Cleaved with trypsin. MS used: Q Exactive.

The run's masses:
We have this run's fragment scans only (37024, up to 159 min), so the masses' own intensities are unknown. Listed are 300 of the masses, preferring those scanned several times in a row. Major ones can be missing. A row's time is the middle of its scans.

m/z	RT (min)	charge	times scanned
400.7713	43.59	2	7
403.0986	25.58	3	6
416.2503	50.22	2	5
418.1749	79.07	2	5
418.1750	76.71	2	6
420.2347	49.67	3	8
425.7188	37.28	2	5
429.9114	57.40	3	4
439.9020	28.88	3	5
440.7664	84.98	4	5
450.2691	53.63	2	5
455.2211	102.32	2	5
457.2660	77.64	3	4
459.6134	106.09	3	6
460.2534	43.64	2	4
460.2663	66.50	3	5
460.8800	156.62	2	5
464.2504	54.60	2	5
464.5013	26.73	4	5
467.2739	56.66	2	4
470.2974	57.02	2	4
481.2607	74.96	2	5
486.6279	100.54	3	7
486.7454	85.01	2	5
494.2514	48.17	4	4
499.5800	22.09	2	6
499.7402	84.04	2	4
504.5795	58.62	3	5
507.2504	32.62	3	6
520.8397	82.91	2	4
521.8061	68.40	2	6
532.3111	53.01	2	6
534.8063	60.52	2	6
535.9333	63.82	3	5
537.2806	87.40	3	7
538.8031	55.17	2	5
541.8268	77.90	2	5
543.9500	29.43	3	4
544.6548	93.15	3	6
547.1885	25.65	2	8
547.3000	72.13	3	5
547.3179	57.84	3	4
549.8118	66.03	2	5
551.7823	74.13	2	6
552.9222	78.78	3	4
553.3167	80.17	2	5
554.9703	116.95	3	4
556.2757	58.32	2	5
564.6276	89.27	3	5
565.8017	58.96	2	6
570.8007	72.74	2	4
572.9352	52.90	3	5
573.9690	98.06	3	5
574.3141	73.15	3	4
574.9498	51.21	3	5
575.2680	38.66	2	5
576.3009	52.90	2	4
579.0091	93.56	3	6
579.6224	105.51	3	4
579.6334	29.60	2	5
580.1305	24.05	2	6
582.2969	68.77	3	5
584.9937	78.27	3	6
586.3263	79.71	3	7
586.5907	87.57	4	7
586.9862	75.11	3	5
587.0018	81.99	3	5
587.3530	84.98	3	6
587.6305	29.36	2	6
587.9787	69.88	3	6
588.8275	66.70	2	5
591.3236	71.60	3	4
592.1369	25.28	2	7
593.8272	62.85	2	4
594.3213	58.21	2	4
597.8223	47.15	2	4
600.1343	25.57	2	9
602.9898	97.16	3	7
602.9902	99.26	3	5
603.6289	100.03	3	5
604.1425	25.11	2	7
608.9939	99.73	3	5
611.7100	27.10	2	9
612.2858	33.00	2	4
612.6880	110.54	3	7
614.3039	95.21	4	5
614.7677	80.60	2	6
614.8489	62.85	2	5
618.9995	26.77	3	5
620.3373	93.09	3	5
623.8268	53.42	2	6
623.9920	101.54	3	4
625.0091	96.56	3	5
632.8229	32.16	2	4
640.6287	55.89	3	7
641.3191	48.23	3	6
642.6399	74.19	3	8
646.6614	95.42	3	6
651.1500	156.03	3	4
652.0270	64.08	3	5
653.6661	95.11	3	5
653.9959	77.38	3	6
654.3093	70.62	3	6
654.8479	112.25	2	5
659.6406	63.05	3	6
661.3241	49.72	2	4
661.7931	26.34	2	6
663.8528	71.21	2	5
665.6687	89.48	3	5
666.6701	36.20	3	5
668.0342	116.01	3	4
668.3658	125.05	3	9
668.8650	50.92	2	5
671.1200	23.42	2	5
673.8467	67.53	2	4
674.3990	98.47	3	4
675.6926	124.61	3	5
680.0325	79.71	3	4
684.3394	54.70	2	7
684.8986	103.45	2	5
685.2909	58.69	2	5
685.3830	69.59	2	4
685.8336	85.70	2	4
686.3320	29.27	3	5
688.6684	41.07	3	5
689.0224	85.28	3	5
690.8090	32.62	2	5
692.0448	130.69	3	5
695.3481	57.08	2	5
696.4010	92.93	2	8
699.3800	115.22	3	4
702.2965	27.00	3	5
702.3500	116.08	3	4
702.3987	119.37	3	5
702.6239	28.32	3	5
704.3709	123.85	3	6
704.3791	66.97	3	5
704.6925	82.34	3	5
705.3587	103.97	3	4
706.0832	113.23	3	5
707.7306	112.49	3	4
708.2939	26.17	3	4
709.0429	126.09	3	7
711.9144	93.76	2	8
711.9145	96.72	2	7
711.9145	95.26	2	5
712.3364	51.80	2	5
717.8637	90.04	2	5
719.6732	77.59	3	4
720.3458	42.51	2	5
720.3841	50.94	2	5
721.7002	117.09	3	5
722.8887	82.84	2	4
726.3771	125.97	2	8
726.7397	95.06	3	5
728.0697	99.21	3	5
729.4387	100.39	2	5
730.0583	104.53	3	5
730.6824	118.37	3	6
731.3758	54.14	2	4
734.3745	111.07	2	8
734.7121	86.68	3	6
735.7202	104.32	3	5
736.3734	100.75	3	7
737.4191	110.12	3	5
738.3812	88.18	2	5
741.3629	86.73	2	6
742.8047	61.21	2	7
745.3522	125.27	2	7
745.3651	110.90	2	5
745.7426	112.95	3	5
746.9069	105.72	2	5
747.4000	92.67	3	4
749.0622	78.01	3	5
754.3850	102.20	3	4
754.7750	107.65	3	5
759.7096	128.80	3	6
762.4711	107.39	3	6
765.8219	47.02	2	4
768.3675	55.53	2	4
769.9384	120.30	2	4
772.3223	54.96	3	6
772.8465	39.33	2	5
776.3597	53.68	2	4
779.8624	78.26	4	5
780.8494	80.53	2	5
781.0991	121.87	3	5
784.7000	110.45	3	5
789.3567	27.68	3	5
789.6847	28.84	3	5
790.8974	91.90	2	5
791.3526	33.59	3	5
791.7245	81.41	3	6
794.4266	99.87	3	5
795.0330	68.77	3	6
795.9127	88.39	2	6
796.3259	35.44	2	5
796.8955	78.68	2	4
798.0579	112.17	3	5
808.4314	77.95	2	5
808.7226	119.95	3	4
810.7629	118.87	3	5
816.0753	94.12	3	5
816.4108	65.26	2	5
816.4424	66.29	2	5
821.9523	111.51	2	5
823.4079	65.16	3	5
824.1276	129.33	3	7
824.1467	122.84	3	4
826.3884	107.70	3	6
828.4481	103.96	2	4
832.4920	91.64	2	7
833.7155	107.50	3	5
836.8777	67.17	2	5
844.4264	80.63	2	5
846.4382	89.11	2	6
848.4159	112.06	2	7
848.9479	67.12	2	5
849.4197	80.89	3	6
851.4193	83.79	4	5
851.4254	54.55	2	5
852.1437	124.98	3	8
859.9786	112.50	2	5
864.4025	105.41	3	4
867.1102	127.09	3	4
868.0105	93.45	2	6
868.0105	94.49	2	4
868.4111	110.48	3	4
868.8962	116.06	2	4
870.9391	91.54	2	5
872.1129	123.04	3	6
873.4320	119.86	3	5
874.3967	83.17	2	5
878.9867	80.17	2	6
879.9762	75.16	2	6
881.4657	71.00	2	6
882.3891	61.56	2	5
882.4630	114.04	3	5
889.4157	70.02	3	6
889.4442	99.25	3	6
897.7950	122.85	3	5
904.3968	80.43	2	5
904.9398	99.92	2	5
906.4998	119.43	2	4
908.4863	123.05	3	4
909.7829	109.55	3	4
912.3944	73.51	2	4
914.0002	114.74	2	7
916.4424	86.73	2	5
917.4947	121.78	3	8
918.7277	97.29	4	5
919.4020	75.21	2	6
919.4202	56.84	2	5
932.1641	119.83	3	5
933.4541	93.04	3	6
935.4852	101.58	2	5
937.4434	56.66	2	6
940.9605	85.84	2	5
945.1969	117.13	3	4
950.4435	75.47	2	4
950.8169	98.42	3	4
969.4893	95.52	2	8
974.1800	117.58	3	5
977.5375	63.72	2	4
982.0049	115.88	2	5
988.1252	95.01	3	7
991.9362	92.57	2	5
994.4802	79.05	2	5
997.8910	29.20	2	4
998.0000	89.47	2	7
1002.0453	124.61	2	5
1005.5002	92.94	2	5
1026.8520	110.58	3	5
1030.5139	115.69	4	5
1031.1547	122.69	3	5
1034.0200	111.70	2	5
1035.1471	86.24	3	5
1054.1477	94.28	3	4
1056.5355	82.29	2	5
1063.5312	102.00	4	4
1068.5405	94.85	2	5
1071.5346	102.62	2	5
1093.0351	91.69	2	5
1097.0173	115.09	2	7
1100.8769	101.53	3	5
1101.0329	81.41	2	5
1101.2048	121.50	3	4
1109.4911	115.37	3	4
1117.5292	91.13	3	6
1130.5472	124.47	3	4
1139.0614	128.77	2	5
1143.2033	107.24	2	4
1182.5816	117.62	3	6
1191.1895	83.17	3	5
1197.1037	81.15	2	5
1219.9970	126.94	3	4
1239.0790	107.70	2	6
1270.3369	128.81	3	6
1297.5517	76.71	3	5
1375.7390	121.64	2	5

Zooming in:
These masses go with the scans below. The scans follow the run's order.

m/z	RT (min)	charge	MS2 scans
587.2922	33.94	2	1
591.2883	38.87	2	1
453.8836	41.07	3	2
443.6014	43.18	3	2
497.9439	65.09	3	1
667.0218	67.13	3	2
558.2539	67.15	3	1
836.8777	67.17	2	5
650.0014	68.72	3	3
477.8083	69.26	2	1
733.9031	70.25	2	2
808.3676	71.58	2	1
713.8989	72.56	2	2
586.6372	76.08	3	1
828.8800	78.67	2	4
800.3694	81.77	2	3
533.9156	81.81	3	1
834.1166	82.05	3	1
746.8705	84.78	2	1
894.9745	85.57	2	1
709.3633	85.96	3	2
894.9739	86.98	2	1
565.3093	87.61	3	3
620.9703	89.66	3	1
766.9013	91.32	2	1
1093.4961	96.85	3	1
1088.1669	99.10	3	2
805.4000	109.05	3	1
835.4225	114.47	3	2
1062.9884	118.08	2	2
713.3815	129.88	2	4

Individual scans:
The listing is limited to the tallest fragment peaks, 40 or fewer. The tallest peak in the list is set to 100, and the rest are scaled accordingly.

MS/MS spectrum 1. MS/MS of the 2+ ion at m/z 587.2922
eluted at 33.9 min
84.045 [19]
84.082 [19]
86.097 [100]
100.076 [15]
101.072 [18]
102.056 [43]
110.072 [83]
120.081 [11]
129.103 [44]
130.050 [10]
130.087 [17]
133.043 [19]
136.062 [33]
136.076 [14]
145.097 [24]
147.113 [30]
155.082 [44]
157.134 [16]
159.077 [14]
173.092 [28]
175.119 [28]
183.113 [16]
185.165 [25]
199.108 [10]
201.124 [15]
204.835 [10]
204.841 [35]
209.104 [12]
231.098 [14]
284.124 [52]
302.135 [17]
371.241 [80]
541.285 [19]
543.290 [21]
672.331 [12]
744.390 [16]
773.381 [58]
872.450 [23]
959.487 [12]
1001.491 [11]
Putative peptide: ATEVTEGDPVR (near certain)
Identified fragments: 175.119: y1, 371.241: y3, 543.290: y5, 672.331: y6, 773.381: y7, 872.450: y8, 1001.491: y9, 173.092: b2, 302.135: b3, 155.082: b2-18, 284.124: b3-18, 145.097: a2, 84.045: immonium E-18, 102.056: immonium E

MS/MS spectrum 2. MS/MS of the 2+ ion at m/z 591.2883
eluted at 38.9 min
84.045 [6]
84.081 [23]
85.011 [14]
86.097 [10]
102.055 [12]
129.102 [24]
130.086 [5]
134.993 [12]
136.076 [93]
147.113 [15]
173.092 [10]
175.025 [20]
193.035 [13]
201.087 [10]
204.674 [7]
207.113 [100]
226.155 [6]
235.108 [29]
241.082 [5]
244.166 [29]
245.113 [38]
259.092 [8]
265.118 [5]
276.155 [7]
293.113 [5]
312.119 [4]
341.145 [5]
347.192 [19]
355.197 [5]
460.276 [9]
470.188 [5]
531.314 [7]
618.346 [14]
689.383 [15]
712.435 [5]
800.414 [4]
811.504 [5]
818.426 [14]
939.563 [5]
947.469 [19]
Putative peptide: AYEEASAIAEK (near certain)
Identified fragments: 147.113: y1, 276.155: y2, 347.192: y3, 460.276: y4, 531.314: y5, 618.346: y6, 689.383: y7, 818.426: y8, 947.469: y9, 235.108: b2, 129.102: y1-18, 130.086: y1-17, 800.414: y8-18, 207.113: a2, 173.092: int(EA-28), 201.087: int(EA), 241.082: int(EE-18), 259.092: int(EE), 265.118: int(YE-28), 293.113: int(YE), 84.045: immonium E-18, 84.081: immonium K-17, 86.097: immonium L/I, 102.055: immonium E, 136.076: immonium Y

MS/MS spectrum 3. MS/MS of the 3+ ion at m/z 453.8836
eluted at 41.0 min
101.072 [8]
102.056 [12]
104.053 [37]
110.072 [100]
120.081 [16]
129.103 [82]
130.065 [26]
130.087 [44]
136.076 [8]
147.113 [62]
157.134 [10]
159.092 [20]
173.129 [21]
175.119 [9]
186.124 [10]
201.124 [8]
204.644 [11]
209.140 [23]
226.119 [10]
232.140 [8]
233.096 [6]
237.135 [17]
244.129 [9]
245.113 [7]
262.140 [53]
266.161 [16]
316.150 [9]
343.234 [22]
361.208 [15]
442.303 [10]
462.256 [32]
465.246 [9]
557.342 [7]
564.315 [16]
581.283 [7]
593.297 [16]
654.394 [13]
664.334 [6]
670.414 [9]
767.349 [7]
Putative peptide: HKWEDAMTVDK (near certain)
Identified fragments: 147.113: y1, 262.140: y2, 361.208: y3, 462.256: y4, 593.297: y5, 664.334: y6, 266.161: b2, 581.283: b4, 767.349: b6, 129.103: y1-18, 130.087: y1-17, 244.129: y2-18, 245.113: y2-17, 173.129: int(TV-28), 201.124: int(TV), 233.096: int(MT), 316.150: int(TVD), 102.056: immonium E, 104.053: immonium M, 110.072: immonium H, 159.092: immonium W

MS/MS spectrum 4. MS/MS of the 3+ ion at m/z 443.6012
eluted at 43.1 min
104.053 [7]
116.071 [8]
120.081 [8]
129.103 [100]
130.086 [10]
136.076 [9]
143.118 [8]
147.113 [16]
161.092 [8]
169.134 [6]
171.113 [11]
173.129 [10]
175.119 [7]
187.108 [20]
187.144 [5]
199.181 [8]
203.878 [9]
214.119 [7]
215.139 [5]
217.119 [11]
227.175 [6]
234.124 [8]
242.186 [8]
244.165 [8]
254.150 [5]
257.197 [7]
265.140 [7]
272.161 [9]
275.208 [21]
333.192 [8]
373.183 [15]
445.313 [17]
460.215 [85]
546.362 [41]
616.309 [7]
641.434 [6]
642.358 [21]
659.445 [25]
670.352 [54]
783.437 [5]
Putative peptide: RTDSPLLTGLKK (near certain)
Identified fragments: 147.113: y1, 275.208: y2, 445.313: y4, 546.362: y5, 659.445: y6, 373.183: b3, 460.215: b4, 670.352: b6, 783.437: b7, 129.103: y1-18, 130.086: y1-17, 257.197: y2-18, 641.434: y6-18, 642.358: a6, 143.118: int(GL-28), 171.113: int(GL), 187.144: int(LT-28), 199.181: int(LL-28), 215.139: int(LT), 227.175: int(LL), 242.186: int(LK), 254.150: int(LTG-18), 272.161: int(LTG)

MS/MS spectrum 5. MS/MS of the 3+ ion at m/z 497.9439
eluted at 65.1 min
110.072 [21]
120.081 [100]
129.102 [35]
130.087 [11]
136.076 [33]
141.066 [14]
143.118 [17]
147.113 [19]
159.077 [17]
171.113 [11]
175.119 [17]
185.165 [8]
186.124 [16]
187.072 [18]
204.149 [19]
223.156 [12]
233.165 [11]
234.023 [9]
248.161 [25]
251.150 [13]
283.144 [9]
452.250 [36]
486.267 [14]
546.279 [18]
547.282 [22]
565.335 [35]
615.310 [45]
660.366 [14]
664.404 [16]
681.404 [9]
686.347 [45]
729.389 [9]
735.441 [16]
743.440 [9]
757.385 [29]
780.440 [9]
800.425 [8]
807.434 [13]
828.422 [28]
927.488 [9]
Putative peptide: RVTEEAAAVLGFTK (near certain)
Identified fragments: 147.113: y1, 248.161: y2, 452.250: y4, 565.335: y5, 664.404: y6, 735.441: y7, 486.267: b4, 615.310: b5, 686.347: b6, 757.385: b7, 828.422: b8, 927.488: b9, 129.102: y1-18, 130.087: y1-17, 120.081: b2-17(2+), 729.389: a7, 800.425: a8, 143.118: int(AV-28), 171.113: int(AV)

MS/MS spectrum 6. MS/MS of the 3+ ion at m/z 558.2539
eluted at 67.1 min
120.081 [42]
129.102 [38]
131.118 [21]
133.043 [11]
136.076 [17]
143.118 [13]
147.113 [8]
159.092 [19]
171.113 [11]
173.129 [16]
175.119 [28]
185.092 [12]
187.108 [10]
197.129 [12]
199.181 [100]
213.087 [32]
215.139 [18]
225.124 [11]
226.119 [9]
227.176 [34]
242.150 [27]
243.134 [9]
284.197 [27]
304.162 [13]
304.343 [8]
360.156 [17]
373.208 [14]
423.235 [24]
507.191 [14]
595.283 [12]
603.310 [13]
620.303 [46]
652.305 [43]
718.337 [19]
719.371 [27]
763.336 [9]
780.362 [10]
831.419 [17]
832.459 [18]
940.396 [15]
Putative peptide: IIPDFM(ox)C(cam)QGGDFTR (near certain)
Identified fragments: 175.119: y1, 423.235: y3, 595.283: y5, 652.305: y6, 780.362: y7, 940.396: y8, 227.176: b2, 763.336: y7-17, 199.181: a2, 360.156: int(PDF), 507.191: int(PDFM(ox)), 120.081: immonium F, 133.043: immonium C(cam)

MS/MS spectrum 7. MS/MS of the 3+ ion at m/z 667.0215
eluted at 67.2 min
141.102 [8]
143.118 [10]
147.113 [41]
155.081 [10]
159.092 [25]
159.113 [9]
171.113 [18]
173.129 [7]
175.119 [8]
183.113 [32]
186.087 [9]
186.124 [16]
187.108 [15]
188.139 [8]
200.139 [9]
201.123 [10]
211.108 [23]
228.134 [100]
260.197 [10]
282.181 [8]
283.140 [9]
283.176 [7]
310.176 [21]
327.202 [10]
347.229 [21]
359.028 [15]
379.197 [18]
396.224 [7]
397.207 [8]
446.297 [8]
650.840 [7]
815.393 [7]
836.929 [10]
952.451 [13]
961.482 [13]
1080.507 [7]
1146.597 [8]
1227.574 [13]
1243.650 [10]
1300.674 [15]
Putative peptide: not identified

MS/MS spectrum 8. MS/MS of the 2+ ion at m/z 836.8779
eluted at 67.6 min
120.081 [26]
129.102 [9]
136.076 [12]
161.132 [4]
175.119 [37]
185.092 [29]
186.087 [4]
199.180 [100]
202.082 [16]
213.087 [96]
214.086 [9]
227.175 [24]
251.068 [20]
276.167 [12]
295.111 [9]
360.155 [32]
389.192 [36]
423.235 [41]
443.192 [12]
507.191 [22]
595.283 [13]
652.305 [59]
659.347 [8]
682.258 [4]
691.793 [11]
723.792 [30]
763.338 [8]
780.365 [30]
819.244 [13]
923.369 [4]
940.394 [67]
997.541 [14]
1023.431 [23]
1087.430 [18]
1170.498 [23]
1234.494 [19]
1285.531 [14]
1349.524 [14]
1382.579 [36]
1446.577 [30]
The same neutral mass as scan 6, at another charge and at about the same time. The peaks in common include that scan's b2, y1, y3, y5, y6, y7 and y8.
Putative peptide: IIPDFM(ox)C(cam)QGGDFTR (near certain)
Identified fragments: 175.119: y1, 276.167: y2, 423.235: y3, 595.283: y5, 652.305: y6, 780.365: y7, 940.394: y8, 1087.430: y9, 1234.494: y10, 1349.524: y11, 1446.577: y12, 723.792: y12(2+), 227.175: b2, 763.338: y7-17, 923.369: y8-17, 1023.431: y9-64, 1170.498: y10-64, 1285.531: y11-64, 1382.579: y12-64, 691.793: y12-64(2+), 199.180: a2, 185.092: int(PD-28), 186.087: int(QG), 213.087: int(PD), 295.111: int(FM(ox)), 360.155: int(PDF), 507.191: int(PDFM(ox)), 120.081: immonium F

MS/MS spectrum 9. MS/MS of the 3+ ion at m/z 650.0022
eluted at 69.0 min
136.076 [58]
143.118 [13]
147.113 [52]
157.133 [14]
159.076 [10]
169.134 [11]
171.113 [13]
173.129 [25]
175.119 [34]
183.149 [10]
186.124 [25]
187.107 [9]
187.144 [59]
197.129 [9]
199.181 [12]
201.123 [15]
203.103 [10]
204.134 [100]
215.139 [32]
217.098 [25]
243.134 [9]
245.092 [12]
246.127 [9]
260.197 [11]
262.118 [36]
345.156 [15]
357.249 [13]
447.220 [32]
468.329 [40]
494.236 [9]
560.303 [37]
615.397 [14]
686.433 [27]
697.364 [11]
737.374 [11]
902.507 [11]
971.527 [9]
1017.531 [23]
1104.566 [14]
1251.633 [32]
Putative peptide: RLVVFATDDSFHIAGDGK (near certain)
Identified fragments: 147.113: y1, 204.134: y2, 447.220: y5, 560.303: y6, 697.364: y7, 468.329: b4, 615.397: b5, 686.433: b6, 902.507: b8, 1017.531: b9, 1104.566: b10, 1251.633: b11, 186.124: y2-18, 187.107: y2-17

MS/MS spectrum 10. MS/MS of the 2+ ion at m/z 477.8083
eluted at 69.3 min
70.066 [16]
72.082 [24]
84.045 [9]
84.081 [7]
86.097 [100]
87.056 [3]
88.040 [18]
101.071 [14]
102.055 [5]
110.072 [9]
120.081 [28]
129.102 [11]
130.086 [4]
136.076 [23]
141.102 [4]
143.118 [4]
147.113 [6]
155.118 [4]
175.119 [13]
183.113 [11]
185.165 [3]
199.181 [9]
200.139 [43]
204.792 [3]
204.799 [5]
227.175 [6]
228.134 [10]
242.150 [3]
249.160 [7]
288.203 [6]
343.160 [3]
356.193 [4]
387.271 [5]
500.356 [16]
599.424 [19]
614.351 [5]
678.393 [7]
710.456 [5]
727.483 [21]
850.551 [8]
Putative peptide: NLQVLVLR (near certain)
Identified fragments: 175.119: y1, 288.203: y2, 387.271: y3, 500.356: y4, 599.424: y5, 727.483: y6, 228.134: b2, 356.193: b3, 710.456: y6-17, 87.056: a1, 200.139: a2, 242.150: int(LQ), 72.082: immonium V, 84.045: immonium Q-17, 86.097: immonium L/I, 101.071: immonium Q

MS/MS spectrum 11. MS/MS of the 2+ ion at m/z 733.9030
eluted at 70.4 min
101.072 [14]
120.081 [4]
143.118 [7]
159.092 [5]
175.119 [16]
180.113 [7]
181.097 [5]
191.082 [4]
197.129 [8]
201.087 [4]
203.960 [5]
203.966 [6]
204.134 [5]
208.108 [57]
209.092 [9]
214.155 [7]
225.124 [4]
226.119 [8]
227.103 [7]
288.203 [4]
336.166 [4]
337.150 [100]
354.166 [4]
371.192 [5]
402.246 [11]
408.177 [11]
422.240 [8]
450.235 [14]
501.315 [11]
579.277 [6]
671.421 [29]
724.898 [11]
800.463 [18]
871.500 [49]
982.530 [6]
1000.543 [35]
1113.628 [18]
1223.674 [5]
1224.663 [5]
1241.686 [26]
Putative peptide: QPQLEAEGLVNLR (near certain)
Identified fragments: 175.119: y1, 288.203: y2, 402.246: y3, 501.315: y4, 671.421: y6, 800.463: y7, 871.500: y8, 1000.543: y9, 1113.628: y10, 1241.686: y11, 226.119: b2, 982.530: y9-18, 1223.674: y11-18, 1224.663: y11-17, 208.108: b2-18, 209.092: b2-17, 336.166: b3-18, 337.150: b3-17, 450.235: b4-17, 579.277: b5-17, 101.072: a1, 724.898: parent-18(2+), 201.087: int(EA), 371.192: int(QLE)

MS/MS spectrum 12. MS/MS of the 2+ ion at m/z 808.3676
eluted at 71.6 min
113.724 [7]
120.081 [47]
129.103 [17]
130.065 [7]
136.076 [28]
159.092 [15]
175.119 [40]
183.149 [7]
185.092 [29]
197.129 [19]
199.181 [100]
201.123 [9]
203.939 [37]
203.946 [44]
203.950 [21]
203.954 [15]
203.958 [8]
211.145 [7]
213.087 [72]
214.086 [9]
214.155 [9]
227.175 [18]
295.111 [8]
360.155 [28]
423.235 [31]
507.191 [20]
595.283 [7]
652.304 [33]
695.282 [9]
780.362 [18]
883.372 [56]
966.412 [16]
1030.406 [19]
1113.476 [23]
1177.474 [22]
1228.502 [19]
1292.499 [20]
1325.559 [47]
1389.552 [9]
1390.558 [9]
Compared with scan 6, the neutral mass is about 57.02 Da lighter. Recurring here: that scan's b2, y1, y3, y5, y6 and y7. Shifted by that mass: that scan's y8 to 883.372.
Putative peptide: IIPDFM(ox)CQGGDFTR (near certain)
Identified fragments: 175.119: y1, 423.235: y3, 595.283: y5, 652.304: y6, 780.362: y7, 883.372: y8, 1030.406: y9, 1177.474: y10, 1292.499: y11, 1389.552: y12, 695.282: y12(2+), 227.175: b2, 966.412: y9-64, 507.191: y9-17(2+), 1113.476: y10-64, 1228.502: y11-64, 1325.559: y12-64, 199.181: a2, 183.149: int(IP-28), 185.092: int(PD-28), 211.145: int(IP), 213.087: int(PD), 295.111: int(FM(ox)), 360.155: int(PDF), 120.081: immonium F, 1390.558: y12+i

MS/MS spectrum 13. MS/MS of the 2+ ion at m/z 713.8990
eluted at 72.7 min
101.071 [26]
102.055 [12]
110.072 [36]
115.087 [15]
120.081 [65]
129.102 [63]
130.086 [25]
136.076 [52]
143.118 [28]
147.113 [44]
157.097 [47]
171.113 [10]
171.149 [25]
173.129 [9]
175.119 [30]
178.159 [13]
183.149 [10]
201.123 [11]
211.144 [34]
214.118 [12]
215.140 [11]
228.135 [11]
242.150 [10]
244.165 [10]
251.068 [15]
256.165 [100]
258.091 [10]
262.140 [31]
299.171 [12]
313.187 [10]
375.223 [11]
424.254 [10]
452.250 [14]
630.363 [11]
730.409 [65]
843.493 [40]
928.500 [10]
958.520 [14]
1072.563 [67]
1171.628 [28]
Putative peptide: VGVVNDLGGQLLDK (near certain)
Identified fragments: 147.113: y1, 262.140: y2, 375.223: y3, 730.409: y7, 843.493: y8, 958.520: y9, 1072.563: y10, 1171.628: y11, 157.097: b2, 256.165: b3, 130.086: y1-17, 452.250: b5-17, 129.102: a2, 143.118: int(LG-28), 171.113: int(LG), 214.118: int(VN), 228.135: int(LGG), 242.150: int(QL), 299.171: int(GQL), 313.187: int(VVN), 101.071: immonium Q

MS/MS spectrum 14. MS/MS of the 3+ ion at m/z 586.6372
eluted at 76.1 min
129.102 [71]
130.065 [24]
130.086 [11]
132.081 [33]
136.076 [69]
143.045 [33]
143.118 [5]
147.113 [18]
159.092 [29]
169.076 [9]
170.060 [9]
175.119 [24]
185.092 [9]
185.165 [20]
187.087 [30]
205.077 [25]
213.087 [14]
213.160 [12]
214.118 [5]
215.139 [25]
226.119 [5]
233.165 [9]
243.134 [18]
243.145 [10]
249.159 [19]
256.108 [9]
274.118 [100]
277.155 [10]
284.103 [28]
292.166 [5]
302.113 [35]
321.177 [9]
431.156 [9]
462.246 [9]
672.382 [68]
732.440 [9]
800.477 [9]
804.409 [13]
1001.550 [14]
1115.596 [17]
Putative peptide: DWELVNSNKPIWTR (near certain)
Identified fragments: 175.119: y1, 462.246: y3, 672.382: y5, 800.477: y6, 1001.550: y8, 1115.596: y9, 302.113: b2, 431.156: b3, 284.103: b2-18, 274.118: a2, 159.092: immonium W

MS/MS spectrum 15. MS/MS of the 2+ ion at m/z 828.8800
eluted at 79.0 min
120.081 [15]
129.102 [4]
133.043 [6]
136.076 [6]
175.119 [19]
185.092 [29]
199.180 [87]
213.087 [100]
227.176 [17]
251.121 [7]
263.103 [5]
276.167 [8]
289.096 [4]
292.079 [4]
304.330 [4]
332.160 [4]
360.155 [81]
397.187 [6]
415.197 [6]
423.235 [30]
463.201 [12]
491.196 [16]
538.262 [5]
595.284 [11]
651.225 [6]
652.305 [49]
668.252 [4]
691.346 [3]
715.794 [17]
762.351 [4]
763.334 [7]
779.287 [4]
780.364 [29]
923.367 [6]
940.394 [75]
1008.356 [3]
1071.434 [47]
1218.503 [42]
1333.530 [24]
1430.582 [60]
Against scan 6, this peptide measures about 15.99 Da lighter. The peaks in common include that scan's b2, y1, y3, y5, y6, y7 and y8.
Putative peptide: IIPDFMC(cam)QGGDFTR (near certain)
Identified fragments: 175.119: y1, 276.167: y2, 423.235: y3, 538.262: y4, 595.284: y5, 652.305: y6, 780.364: y7, 940.394: y8, 1071.434: y9, 1218.503: y10, 1333.530: y11, 1430.582: y12, 715.794: y12(2+), 227.176: b2, 762.351: y7-18, 763.334: y7-17, 923.367: y8-17, 199.180: a2, 185.092: int(PD-28), 213.087: int(PD), 263.103: int(DF), 289.096: int(C(cam)Q), 292.079: int(MC(cam)), 360.155: int(PDF), 491.196: int(PDFM), 651.225: int(PDFMC(cam)), 779.287: int(PDFMC(cam)Q), 120.081: immonium F, 133.043: immonium C(cam)

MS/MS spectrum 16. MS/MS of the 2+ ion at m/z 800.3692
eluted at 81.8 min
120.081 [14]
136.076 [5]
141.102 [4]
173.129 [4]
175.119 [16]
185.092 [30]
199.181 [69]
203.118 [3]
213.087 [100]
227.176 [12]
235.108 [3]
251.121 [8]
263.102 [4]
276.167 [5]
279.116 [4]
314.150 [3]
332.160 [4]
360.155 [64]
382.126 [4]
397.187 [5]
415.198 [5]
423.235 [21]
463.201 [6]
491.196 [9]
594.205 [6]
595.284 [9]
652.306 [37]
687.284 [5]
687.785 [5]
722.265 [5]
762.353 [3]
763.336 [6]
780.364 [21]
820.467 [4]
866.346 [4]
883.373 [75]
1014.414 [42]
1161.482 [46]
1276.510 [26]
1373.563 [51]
Relative to scan 15, this peptide measures about 57.02 Da lighter. The peaks in common include that scan's b2, y1, y2, y3, y5, y6 and y7. Moved by the same mass: that scan's y8 to 883.373, y9 to 1014.414, y10 to 1161.482, y11 to 1276.510, y12 to 1373.563.
Putative peptide: IIPDFMCQGGDFTR (near certain)
Identified fragments: 175.119: y1, 276.167: y2, 423.235: y3, 595.284: y5, 652.306: y6, 780.364: y7, 883.373: y8, 1014.414: y9, 1161.482: y10, 1276.510: y11, 1373.563: y12, 687.284: y12(2+), 227.176: b2, 762.353: y7-18, 763.336: y7-17, 866.346: y8-17, 199.181: a2, 185.092: int(PD-28), 213.087: int(PD), 235.108: int(DF-28), 251.121: int(FM-28), 263.102: int(DF), 279.116: int(FM), 360.155: int(PDF), 382.126: int(FMC), 491.196: int(PDFM), 594.205: int(PDFMC), 722.265: int(PDFMCQ), 120.081: immonium F, 687.785: y12(2+)+i

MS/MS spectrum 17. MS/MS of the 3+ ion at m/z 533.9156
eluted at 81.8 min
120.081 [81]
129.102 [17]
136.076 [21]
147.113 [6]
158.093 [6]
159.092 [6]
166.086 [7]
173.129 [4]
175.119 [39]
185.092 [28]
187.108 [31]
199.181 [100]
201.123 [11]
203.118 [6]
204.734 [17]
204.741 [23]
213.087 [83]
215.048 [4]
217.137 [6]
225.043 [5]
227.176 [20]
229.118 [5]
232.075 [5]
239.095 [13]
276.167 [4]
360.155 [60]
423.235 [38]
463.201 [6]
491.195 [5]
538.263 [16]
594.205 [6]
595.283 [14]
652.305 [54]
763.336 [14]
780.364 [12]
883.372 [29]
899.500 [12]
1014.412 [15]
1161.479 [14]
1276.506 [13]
The same neutral mass as scan 16, in a different charge state and at about the same time. The peaks in common include that scan's y3, y5, y6, y7, y8, y9, y10 and y11.
Putative peptide: IIPDFMCQGGDFTR (near certain)
Identified fragments: 175.119: y1, 276.167: y2, 423.235: y3, 538.263: y4, 595.283: y5, 652.305: y6, 780.364: y7, 883.372: y8, 1014.412: y9, 1161.479: y10, 1276.506: y11, 227.176: b2, 158.093: y1-17, 203.118: y3-18(2+), 763.336: y7-17, 199.181: a2, 185.092: int(PD-28), 213.087: int(PD), 232.075: int(CQ), 360.155: int(PDF), 491.195: int(PDFM), 594.205: int(PDFMC), 120.081: immonium F

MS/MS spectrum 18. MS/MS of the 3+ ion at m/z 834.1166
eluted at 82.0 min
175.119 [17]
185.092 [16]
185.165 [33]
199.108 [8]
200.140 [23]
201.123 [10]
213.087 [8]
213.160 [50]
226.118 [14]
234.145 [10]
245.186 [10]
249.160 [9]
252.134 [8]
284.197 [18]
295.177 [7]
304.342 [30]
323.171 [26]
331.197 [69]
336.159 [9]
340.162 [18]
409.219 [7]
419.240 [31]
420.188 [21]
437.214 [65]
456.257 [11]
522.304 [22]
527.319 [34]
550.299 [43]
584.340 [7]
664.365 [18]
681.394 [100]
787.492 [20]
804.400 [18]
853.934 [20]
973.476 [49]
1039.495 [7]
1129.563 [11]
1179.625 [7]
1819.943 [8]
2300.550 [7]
Putative peptide: LRVPAHLGYGDQGAGDVIPPGANLL (very likely)
Identified fragments: 245.186: y2, 584.340: y6, 681.394: y7, 787.492: b7, 1179.625: b11, 804.400: b16(2+), 853.934: b17(2+), 1819.943: b18, 664.365: y7-17, 226.118: int(PGA), 252.134: int(PPG), 323.171: int(PPGA), 340.162: int(PGAN), 419.240: int(PAHL), 437.214: int(PPGAN), 550.299: int(PPGANL)

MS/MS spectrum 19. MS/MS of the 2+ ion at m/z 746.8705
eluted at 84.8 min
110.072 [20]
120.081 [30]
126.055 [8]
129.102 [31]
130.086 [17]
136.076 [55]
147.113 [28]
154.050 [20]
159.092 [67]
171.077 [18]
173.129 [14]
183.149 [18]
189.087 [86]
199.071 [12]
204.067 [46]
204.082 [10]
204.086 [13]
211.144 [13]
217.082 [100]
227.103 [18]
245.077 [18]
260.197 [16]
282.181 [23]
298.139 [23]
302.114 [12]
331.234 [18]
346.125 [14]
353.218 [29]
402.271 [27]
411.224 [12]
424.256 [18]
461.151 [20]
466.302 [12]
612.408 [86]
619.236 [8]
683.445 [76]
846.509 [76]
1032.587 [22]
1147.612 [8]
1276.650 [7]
Putative peptide: SEEDWYAPIAALK (near certain)
Identified fragments: 147.113: y1, 260.197: y2, 331.234: y3, 402.271: y4, 612.408: y6, 683.445: y7, 846.509: y8, 1032.587: y9, 1147.612: y10, 1276.650: y11, 217.082: b2, 346.125: b3, 461.151: b4, 129.102: y1-18, 130.086: y1-17, 199.071: b2-18, 189.087: a2, 183.149: int(PI-28), 211.144: int(PI), 245.077: int(ED), 282.181: int(API), 302.114: int(DW), 353.218: int(APIA), 466.302: int(PIAAL), 136.076: immonium Y, 159.092: immonium W

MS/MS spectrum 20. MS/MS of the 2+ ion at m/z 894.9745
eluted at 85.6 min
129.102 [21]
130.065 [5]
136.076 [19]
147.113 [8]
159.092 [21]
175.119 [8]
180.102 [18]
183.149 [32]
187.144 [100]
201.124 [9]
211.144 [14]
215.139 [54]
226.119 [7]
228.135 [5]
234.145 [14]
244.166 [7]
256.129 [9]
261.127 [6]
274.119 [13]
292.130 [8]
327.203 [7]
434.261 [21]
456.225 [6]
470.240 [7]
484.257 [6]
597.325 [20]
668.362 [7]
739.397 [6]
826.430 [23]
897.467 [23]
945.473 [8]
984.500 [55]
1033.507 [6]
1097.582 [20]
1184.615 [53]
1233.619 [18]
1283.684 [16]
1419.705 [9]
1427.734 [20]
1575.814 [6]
Putative peptide: TLFGSVSLSASAAYSLSK (near certain)
Identified fragments: 147.113: y1, 234.145: y2, 434.261: y4, 597.325: y5, 668.362: y6, 739.397: y7, 826.430: y8, 897.467: y9, 984.500: y10, 1097.582: y11, 1184.615: y12, 1283.684: y13, 1427.734: y15, 215.139: b2, 129.102: y1-18, 187.144: a2, 201.124: int(SL), 274.119: int(FGS-18), 292.130: int(FGS), 136.076: immonium Y

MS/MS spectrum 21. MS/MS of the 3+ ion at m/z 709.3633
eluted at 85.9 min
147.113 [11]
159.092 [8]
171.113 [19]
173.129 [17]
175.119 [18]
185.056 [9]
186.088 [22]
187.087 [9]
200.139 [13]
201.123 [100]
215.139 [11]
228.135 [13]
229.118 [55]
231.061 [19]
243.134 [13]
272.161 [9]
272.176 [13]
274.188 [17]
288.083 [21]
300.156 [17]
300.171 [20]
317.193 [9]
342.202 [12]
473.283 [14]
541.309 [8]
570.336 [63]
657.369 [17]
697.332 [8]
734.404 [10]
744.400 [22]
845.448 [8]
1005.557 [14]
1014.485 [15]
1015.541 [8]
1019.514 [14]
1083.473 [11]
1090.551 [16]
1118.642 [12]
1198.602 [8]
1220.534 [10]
Putative peptide: DDGVNIITVAIAGETDHGSLK via the M+1 peak (likely); DDGVN(deam)IITVAIAGETDHGSLK (long shot)
The 1 Da shift has two readings: isotope or deamidation.
Identified fragments (first sequence): 147.113: y1, 541.309: y5, 1014.485: y10, 1198.602: y12, 231.061: b2, 288.083: b3

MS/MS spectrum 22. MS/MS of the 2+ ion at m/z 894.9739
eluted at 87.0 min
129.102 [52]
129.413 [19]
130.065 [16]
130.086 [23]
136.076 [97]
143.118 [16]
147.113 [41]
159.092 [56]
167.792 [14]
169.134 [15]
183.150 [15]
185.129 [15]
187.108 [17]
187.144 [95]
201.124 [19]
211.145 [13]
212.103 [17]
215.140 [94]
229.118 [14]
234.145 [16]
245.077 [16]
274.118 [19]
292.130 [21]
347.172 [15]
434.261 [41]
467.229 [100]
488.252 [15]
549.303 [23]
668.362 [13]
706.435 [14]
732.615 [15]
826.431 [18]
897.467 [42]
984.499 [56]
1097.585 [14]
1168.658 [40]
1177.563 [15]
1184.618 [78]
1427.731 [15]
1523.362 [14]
The same precursor as scan 20. Shared peaks include that scan's y4, y6, y8, y9, y10, y11, y12 and y15.
Putative peptide: TLFGSVSLSASAAYSLSK (near certain)
Identified fragments: 147.113: y1, 234.145: y2, 434.261: y4, 668.362: y6, 826.431: y8, 897.467: y9, 984.499: y10, 1097.585: y11, 1184.618: y12, 1427.731: y15, 215.140: b2, 129.102: y1-18, 130.086: y1-17, 488.252: b5-18, 187.144: a2, 187.108: int(SV), 201.124: int(SL), 274.118: int(FGS-18), 292.130: int(FGS), 136.076: immonium Y

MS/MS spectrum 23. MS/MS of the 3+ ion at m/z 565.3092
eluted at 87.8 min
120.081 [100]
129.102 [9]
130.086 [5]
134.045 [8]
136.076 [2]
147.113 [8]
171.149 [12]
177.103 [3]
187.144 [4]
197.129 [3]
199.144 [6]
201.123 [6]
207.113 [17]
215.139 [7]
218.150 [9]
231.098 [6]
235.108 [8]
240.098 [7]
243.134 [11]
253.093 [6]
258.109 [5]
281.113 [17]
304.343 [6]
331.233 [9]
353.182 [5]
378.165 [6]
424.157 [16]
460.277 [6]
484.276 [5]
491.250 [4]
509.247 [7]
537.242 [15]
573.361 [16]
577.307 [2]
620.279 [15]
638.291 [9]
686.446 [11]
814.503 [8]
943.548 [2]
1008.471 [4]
Putative peptide: HDGNLTLEQIIEIAK (near certain)
Identified fragments: 147.113: y1, 218.150: y2, 331.233: y3, 460.277: y4, 573.361: y5, 686.446: y6, 814.503: y7, 943.548: y8, 253.093: b2, 424.157: b4, 537.242: b5, 638.291: b6, 1008.471: b9, 129.102: y1-18, 130.086: y1-17, 201.123: y2-17, 620.279: b6-18, 509.247: a5, 484.276: int(LEQI)

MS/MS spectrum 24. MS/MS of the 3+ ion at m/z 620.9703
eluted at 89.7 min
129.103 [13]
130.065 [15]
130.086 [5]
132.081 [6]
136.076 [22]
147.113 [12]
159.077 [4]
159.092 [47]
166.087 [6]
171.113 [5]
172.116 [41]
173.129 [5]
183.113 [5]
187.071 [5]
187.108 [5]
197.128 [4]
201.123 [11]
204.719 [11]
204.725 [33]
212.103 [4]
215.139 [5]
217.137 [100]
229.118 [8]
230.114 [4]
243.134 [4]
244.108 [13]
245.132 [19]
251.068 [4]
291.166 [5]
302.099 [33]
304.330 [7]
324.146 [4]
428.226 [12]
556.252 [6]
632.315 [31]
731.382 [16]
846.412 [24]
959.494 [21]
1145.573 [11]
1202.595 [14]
Putative peptide: MLADDLGWIDVGFHGSK (near certain)
Identified fragments: 147.113: y1, 291.166: y3, 428.226: y4, 632.315: y6, 731.382: y7, 846.412: y8, 959.494: y9, 1145.573: y10, 1202.595: y11, 245.132: b2, 129.103: y1-18, 130.086: y1-17, 217.137: a2, 159.077: int(AD-28), 171.113: int(LG), 187.071: int(AD), 201.123: int(DL-28), 229.118: int(DL), 244.108: int(GW), 302.099: int(ADD), 159.092: immonium W

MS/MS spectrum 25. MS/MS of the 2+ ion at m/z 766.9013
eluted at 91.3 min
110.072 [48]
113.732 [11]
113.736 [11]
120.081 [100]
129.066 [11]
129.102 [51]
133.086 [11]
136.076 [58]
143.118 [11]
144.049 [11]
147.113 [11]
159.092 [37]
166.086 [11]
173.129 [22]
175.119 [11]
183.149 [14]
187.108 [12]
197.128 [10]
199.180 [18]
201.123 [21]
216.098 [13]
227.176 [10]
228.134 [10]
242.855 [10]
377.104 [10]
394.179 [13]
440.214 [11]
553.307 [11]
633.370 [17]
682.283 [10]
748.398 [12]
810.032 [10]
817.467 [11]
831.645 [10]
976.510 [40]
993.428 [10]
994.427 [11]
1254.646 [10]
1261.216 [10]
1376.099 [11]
Putative peptide: QSLEVIDDFLTPR (likely)
Identified fragments: 175.119: y1, 633.370: y5, 748.398: y6, 976.510: y8, 216.098: b2, 440.214: b4-18, 120.081: immonium F

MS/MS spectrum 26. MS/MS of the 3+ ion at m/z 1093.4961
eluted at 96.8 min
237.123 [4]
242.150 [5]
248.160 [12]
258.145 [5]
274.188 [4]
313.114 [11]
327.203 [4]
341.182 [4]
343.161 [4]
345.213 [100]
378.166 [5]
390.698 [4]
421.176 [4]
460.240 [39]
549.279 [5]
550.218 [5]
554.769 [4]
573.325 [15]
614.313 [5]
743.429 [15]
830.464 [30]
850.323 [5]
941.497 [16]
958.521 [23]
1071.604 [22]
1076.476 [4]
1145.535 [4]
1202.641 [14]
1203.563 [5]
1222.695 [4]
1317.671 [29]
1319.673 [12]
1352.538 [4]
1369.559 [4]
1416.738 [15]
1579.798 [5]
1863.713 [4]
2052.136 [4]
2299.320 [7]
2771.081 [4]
Putative peptide: VSSM(ox)EGNEGYDALNDTYVDMIQSGIIDPTK (near certain)
Identified fragments: 248.160: y2, 345.213: y3, 460.240: y4, 573.325: y5, 743.429: y7, 830.464: y8, 958.521: y9, 1071.604: y10, 1202.641: y11, 1317.671: y12, 1416.738: y13, 1579.798: y14, 421.176: b4, 550.218: b5, 850.323: b8, 1369.559: b13, 327.203: y3-18, 941.497: y9-17, 1352.538: b13-17, 242.150: int(IQ), 258.145: int(SGI), 343.161: int(LND), 378.166: int(YVD)

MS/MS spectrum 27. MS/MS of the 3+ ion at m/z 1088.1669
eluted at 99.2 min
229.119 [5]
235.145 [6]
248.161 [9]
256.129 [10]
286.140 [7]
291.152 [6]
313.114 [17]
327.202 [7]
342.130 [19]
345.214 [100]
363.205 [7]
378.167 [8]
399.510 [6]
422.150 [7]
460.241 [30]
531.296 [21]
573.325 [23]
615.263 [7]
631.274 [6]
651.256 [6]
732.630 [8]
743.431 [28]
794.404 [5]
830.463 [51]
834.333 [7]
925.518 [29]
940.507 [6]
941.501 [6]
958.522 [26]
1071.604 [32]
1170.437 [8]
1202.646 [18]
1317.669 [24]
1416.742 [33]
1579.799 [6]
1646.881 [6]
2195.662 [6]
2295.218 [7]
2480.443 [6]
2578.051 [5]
Against scan 26, the neutral mass is about 15.99 Da lighter. Recurring here: scan 26's y7, y8, y9, y10, y11, y12, y13 and y14. Shifted by that mass: that scan's b8 to 834.333.
Putative peptide: VSSMEGNEGYDALNDTYVDMIQSGIIDPTK (very likely)
Identified fragments: 248.161: y2, 345.214: y3, 460.241: y4, 573.325: y5, 743.431: y7, 830.463: y8, 958.522: y9, 1071.604: y10, 1202.646: y11, 1317.669: y12, 1416.742: y13, 1579.799: y14, 834.333: b8, 327.202: y3-18, 940.507: y9-18, 941.501: y9-17, 256.129: b3-18, 229.119: int(ID), 378.167: int(YVD)

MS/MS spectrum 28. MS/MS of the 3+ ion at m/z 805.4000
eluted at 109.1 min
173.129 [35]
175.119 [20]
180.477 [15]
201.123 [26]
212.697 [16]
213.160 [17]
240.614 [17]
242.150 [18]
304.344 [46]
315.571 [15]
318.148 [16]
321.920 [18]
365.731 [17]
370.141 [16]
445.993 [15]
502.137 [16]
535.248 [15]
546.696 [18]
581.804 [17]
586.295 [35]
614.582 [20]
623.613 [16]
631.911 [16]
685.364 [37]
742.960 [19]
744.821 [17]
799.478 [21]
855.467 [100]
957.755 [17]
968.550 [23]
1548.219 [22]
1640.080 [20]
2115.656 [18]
Putative peptide: SIEWDLQDLDETIGIVEANPR via the M+1 peak (very likely); SIEWDLQ(deam)DLDETIGIVEANPR (long shot)
The 1 Da shift has two readings: isotope or deamidation.
Identified fragments (first sequence): 175.119: y1, 586.295: y5, 685.364: y6, 855.467: y8, 968.550: y9, 201.123: b2, 173.129: a2

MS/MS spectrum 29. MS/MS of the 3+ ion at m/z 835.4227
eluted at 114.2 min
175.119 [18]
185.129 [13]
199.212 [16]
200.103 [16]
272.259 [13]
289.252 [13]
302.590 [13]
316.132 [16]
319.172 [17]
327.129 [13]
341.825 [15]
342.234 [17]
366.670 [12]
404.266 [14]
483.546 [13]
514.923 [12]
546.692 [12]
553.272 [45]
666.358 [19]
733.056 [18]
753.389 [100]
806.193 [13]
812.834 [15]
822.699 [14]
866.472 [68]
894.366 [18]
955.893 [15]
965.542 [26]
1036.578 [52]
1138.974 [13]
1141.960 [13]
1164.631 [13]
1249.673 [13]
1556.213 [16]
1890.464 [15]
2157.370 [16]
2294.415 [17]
Putative peptide: ETFNSPAM(ox)YVAIQAVLSLYASGR (likely); ETFNSP(ox)AMYVAIQAVLSLYASGR (long shot)
Too few site-determining ions to place the modification firmly.
Identified fragments (first sequence): 175.119: y1, 319.172: y3, 553.272: y5, 666.358: y6, 753.389: y7, 866.472: y8, 965.542: y9, 1036.578: y10, 1164.631: y11, 894.366: b8, 185.129: int(AI), 200.103: int(QA), 316.132: int(PAM(ox))

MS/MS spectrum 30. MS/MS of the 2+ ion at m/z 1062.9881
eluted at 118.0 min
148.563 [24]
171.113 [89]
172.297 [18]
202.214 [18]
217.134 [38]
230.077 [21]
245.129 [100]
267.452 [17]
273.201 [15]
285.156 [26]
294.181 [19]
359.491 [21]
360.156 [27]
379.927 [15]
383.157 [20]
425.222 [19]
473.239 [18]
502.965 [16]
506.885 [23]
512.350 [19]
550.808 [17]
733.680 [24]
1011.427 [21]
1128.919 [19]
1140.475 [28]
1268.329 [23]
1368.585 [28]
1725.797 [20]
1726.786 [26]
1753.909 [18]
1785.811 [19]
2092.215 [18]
Putative peptide: AVNDPFIDLEYMEYMFK (near certain)
Identified fragments: 294.181: y2, 425.222: y3, 1011.427: y7, 1140.475: y8, 1368.585: y10, 1725.797: y13, 171.113: b2, 285.156: b3, 383.157: b4-17, 360.156: int(DPF), 473.239: int(DPFI), 1726.786: y13+i

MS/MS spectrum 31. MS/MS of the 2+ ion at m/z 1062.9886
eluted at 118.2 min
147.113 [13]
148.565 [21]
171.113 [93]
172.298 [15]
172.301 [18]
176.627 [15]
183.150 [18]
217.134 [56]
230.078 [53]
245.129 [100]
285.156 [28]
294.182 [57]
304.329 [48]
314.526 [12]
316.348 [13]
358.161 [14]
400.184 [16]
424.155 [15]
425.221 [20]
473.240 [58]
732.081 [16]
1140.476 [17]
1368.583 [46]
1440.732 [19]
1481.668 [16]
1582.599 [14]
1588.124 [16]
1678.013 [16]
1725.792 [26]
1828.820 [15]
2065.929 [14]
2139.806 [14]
The same precursor as scan 30 and at about the same time. Shared peaks include scan 30's b2, b3, y2, y3, y8, y10 and y13.
Putative peptide: AVNDPFIDLEYMEYMFK (near certain)
Identified fragments: 147.113: y1, 294.182: y2, 425.221: y3, 1140.476: y8, 1368.583: y10, 1481.668: y11, 1725.792: y13, 171.113: b2, 285.156: b3, 400.184: b4, 358.161: int(DLE), 424.155: int(EYM), 473.240: int(DPFI)

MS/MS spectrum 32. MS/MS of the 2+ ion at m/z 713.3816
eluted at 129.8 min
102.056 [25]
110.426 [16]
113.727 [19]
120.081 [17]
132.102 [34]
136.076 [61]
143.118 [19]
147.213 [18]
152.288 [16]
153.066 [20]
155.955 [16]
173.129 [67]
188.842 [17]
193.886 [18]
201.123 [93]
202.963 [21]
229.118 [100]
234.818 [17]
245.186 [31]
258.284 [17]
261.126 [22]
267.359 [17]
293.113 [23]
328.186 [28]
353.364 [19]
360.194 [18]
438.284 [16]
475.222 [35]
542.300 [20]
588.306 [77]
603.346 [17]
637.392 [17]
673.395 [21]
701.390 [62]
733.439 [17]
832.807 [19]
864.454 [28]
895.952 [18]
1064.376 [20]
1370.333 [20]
Putative peptide: DLVM(ox)LLYETSLL (near certain)
Identified fragments: 132.102: y1, 245.186: y2, 229.118: b2, 328.186: b3, 475.222: b4, 588.306: b5, 701.390: b6, 864.454: b7, 637.392: b6-64, 201.123: a2, 673.395: a6, 261.126: int(M(ox)L), 293.113: int(YE), 360.194: int(LVM(ox)), 102.056: immonium E, 136.076: immonium Y

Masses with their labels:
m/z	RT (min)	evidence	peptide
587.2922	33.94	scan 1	ATEVTEGDPVR
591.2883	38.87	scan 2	AYEEASAIAEK
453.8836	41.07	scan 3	HKWEDAMTVDK
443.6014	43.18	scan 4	RTDSPLLTGLKK
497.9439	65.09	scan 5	RVTEEAAAVLGFTK
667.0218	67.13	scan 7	unassigned
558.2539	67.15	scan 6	IIPDFM(ox)C(cam)QGGDFTR
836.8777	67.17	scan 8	IIPDFM(ox)C(cam)QGGDFTR
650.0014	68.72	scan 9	RLVVFATDDSFHIAGDGK
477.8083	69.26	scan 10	NLQVLVLR
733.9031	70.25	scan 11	QPQLEAEGLVNLR
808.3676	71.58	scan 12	IIPDFM(ox)CQGGDFTR
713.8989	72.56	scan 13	VGVVNDLGGQLLDK
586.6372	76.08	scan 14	DWELVNSNKPIWTR
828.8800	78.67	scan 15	IIPDFMC(cam)QGGDFTR
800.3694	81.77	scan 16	IIPDFMCQGGDFTR
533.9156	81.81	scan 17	IIPDFMCQGGDFTR
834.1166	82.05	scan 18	LRVPAHLGYGDQGAGDVIPPGANLL
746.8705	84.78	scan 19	SEEDWYAPIAALK
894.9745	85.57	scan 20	TLFGSVSLSASAAYSLSK
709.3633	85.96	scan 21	DDGVNIITVAIAGETDHGSLK via the M+1 peak (uncertain)
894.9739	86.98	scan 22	TLFGSVSLSASAAYSLSK
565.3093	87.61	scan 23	HDGNLTLEQIIEIAK
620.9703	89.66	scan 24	MLADDLGWIDVGFHGSK
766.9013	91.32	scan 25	QSLEVIDDFLTPR (uncertain)
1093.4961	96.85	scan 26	VSSM(ox)EGNEGYDALNDTYVDMIQSGIIDPTK
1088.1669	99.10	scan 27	VSSMEGNEGYDALNDTYVDMIQSGIIDPTK
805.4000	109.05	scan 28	SIEWDLQDLDETIGIVEANPR via the M+1 peak
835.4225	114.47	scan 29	ETFNSPAM(ox)YVAIQAVLSLYASGR (site uncertain)
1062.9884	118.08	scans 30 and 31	AVNDPFIDLEYMEYMFK
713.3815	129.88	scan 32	DLVM(ox)LLYETSLL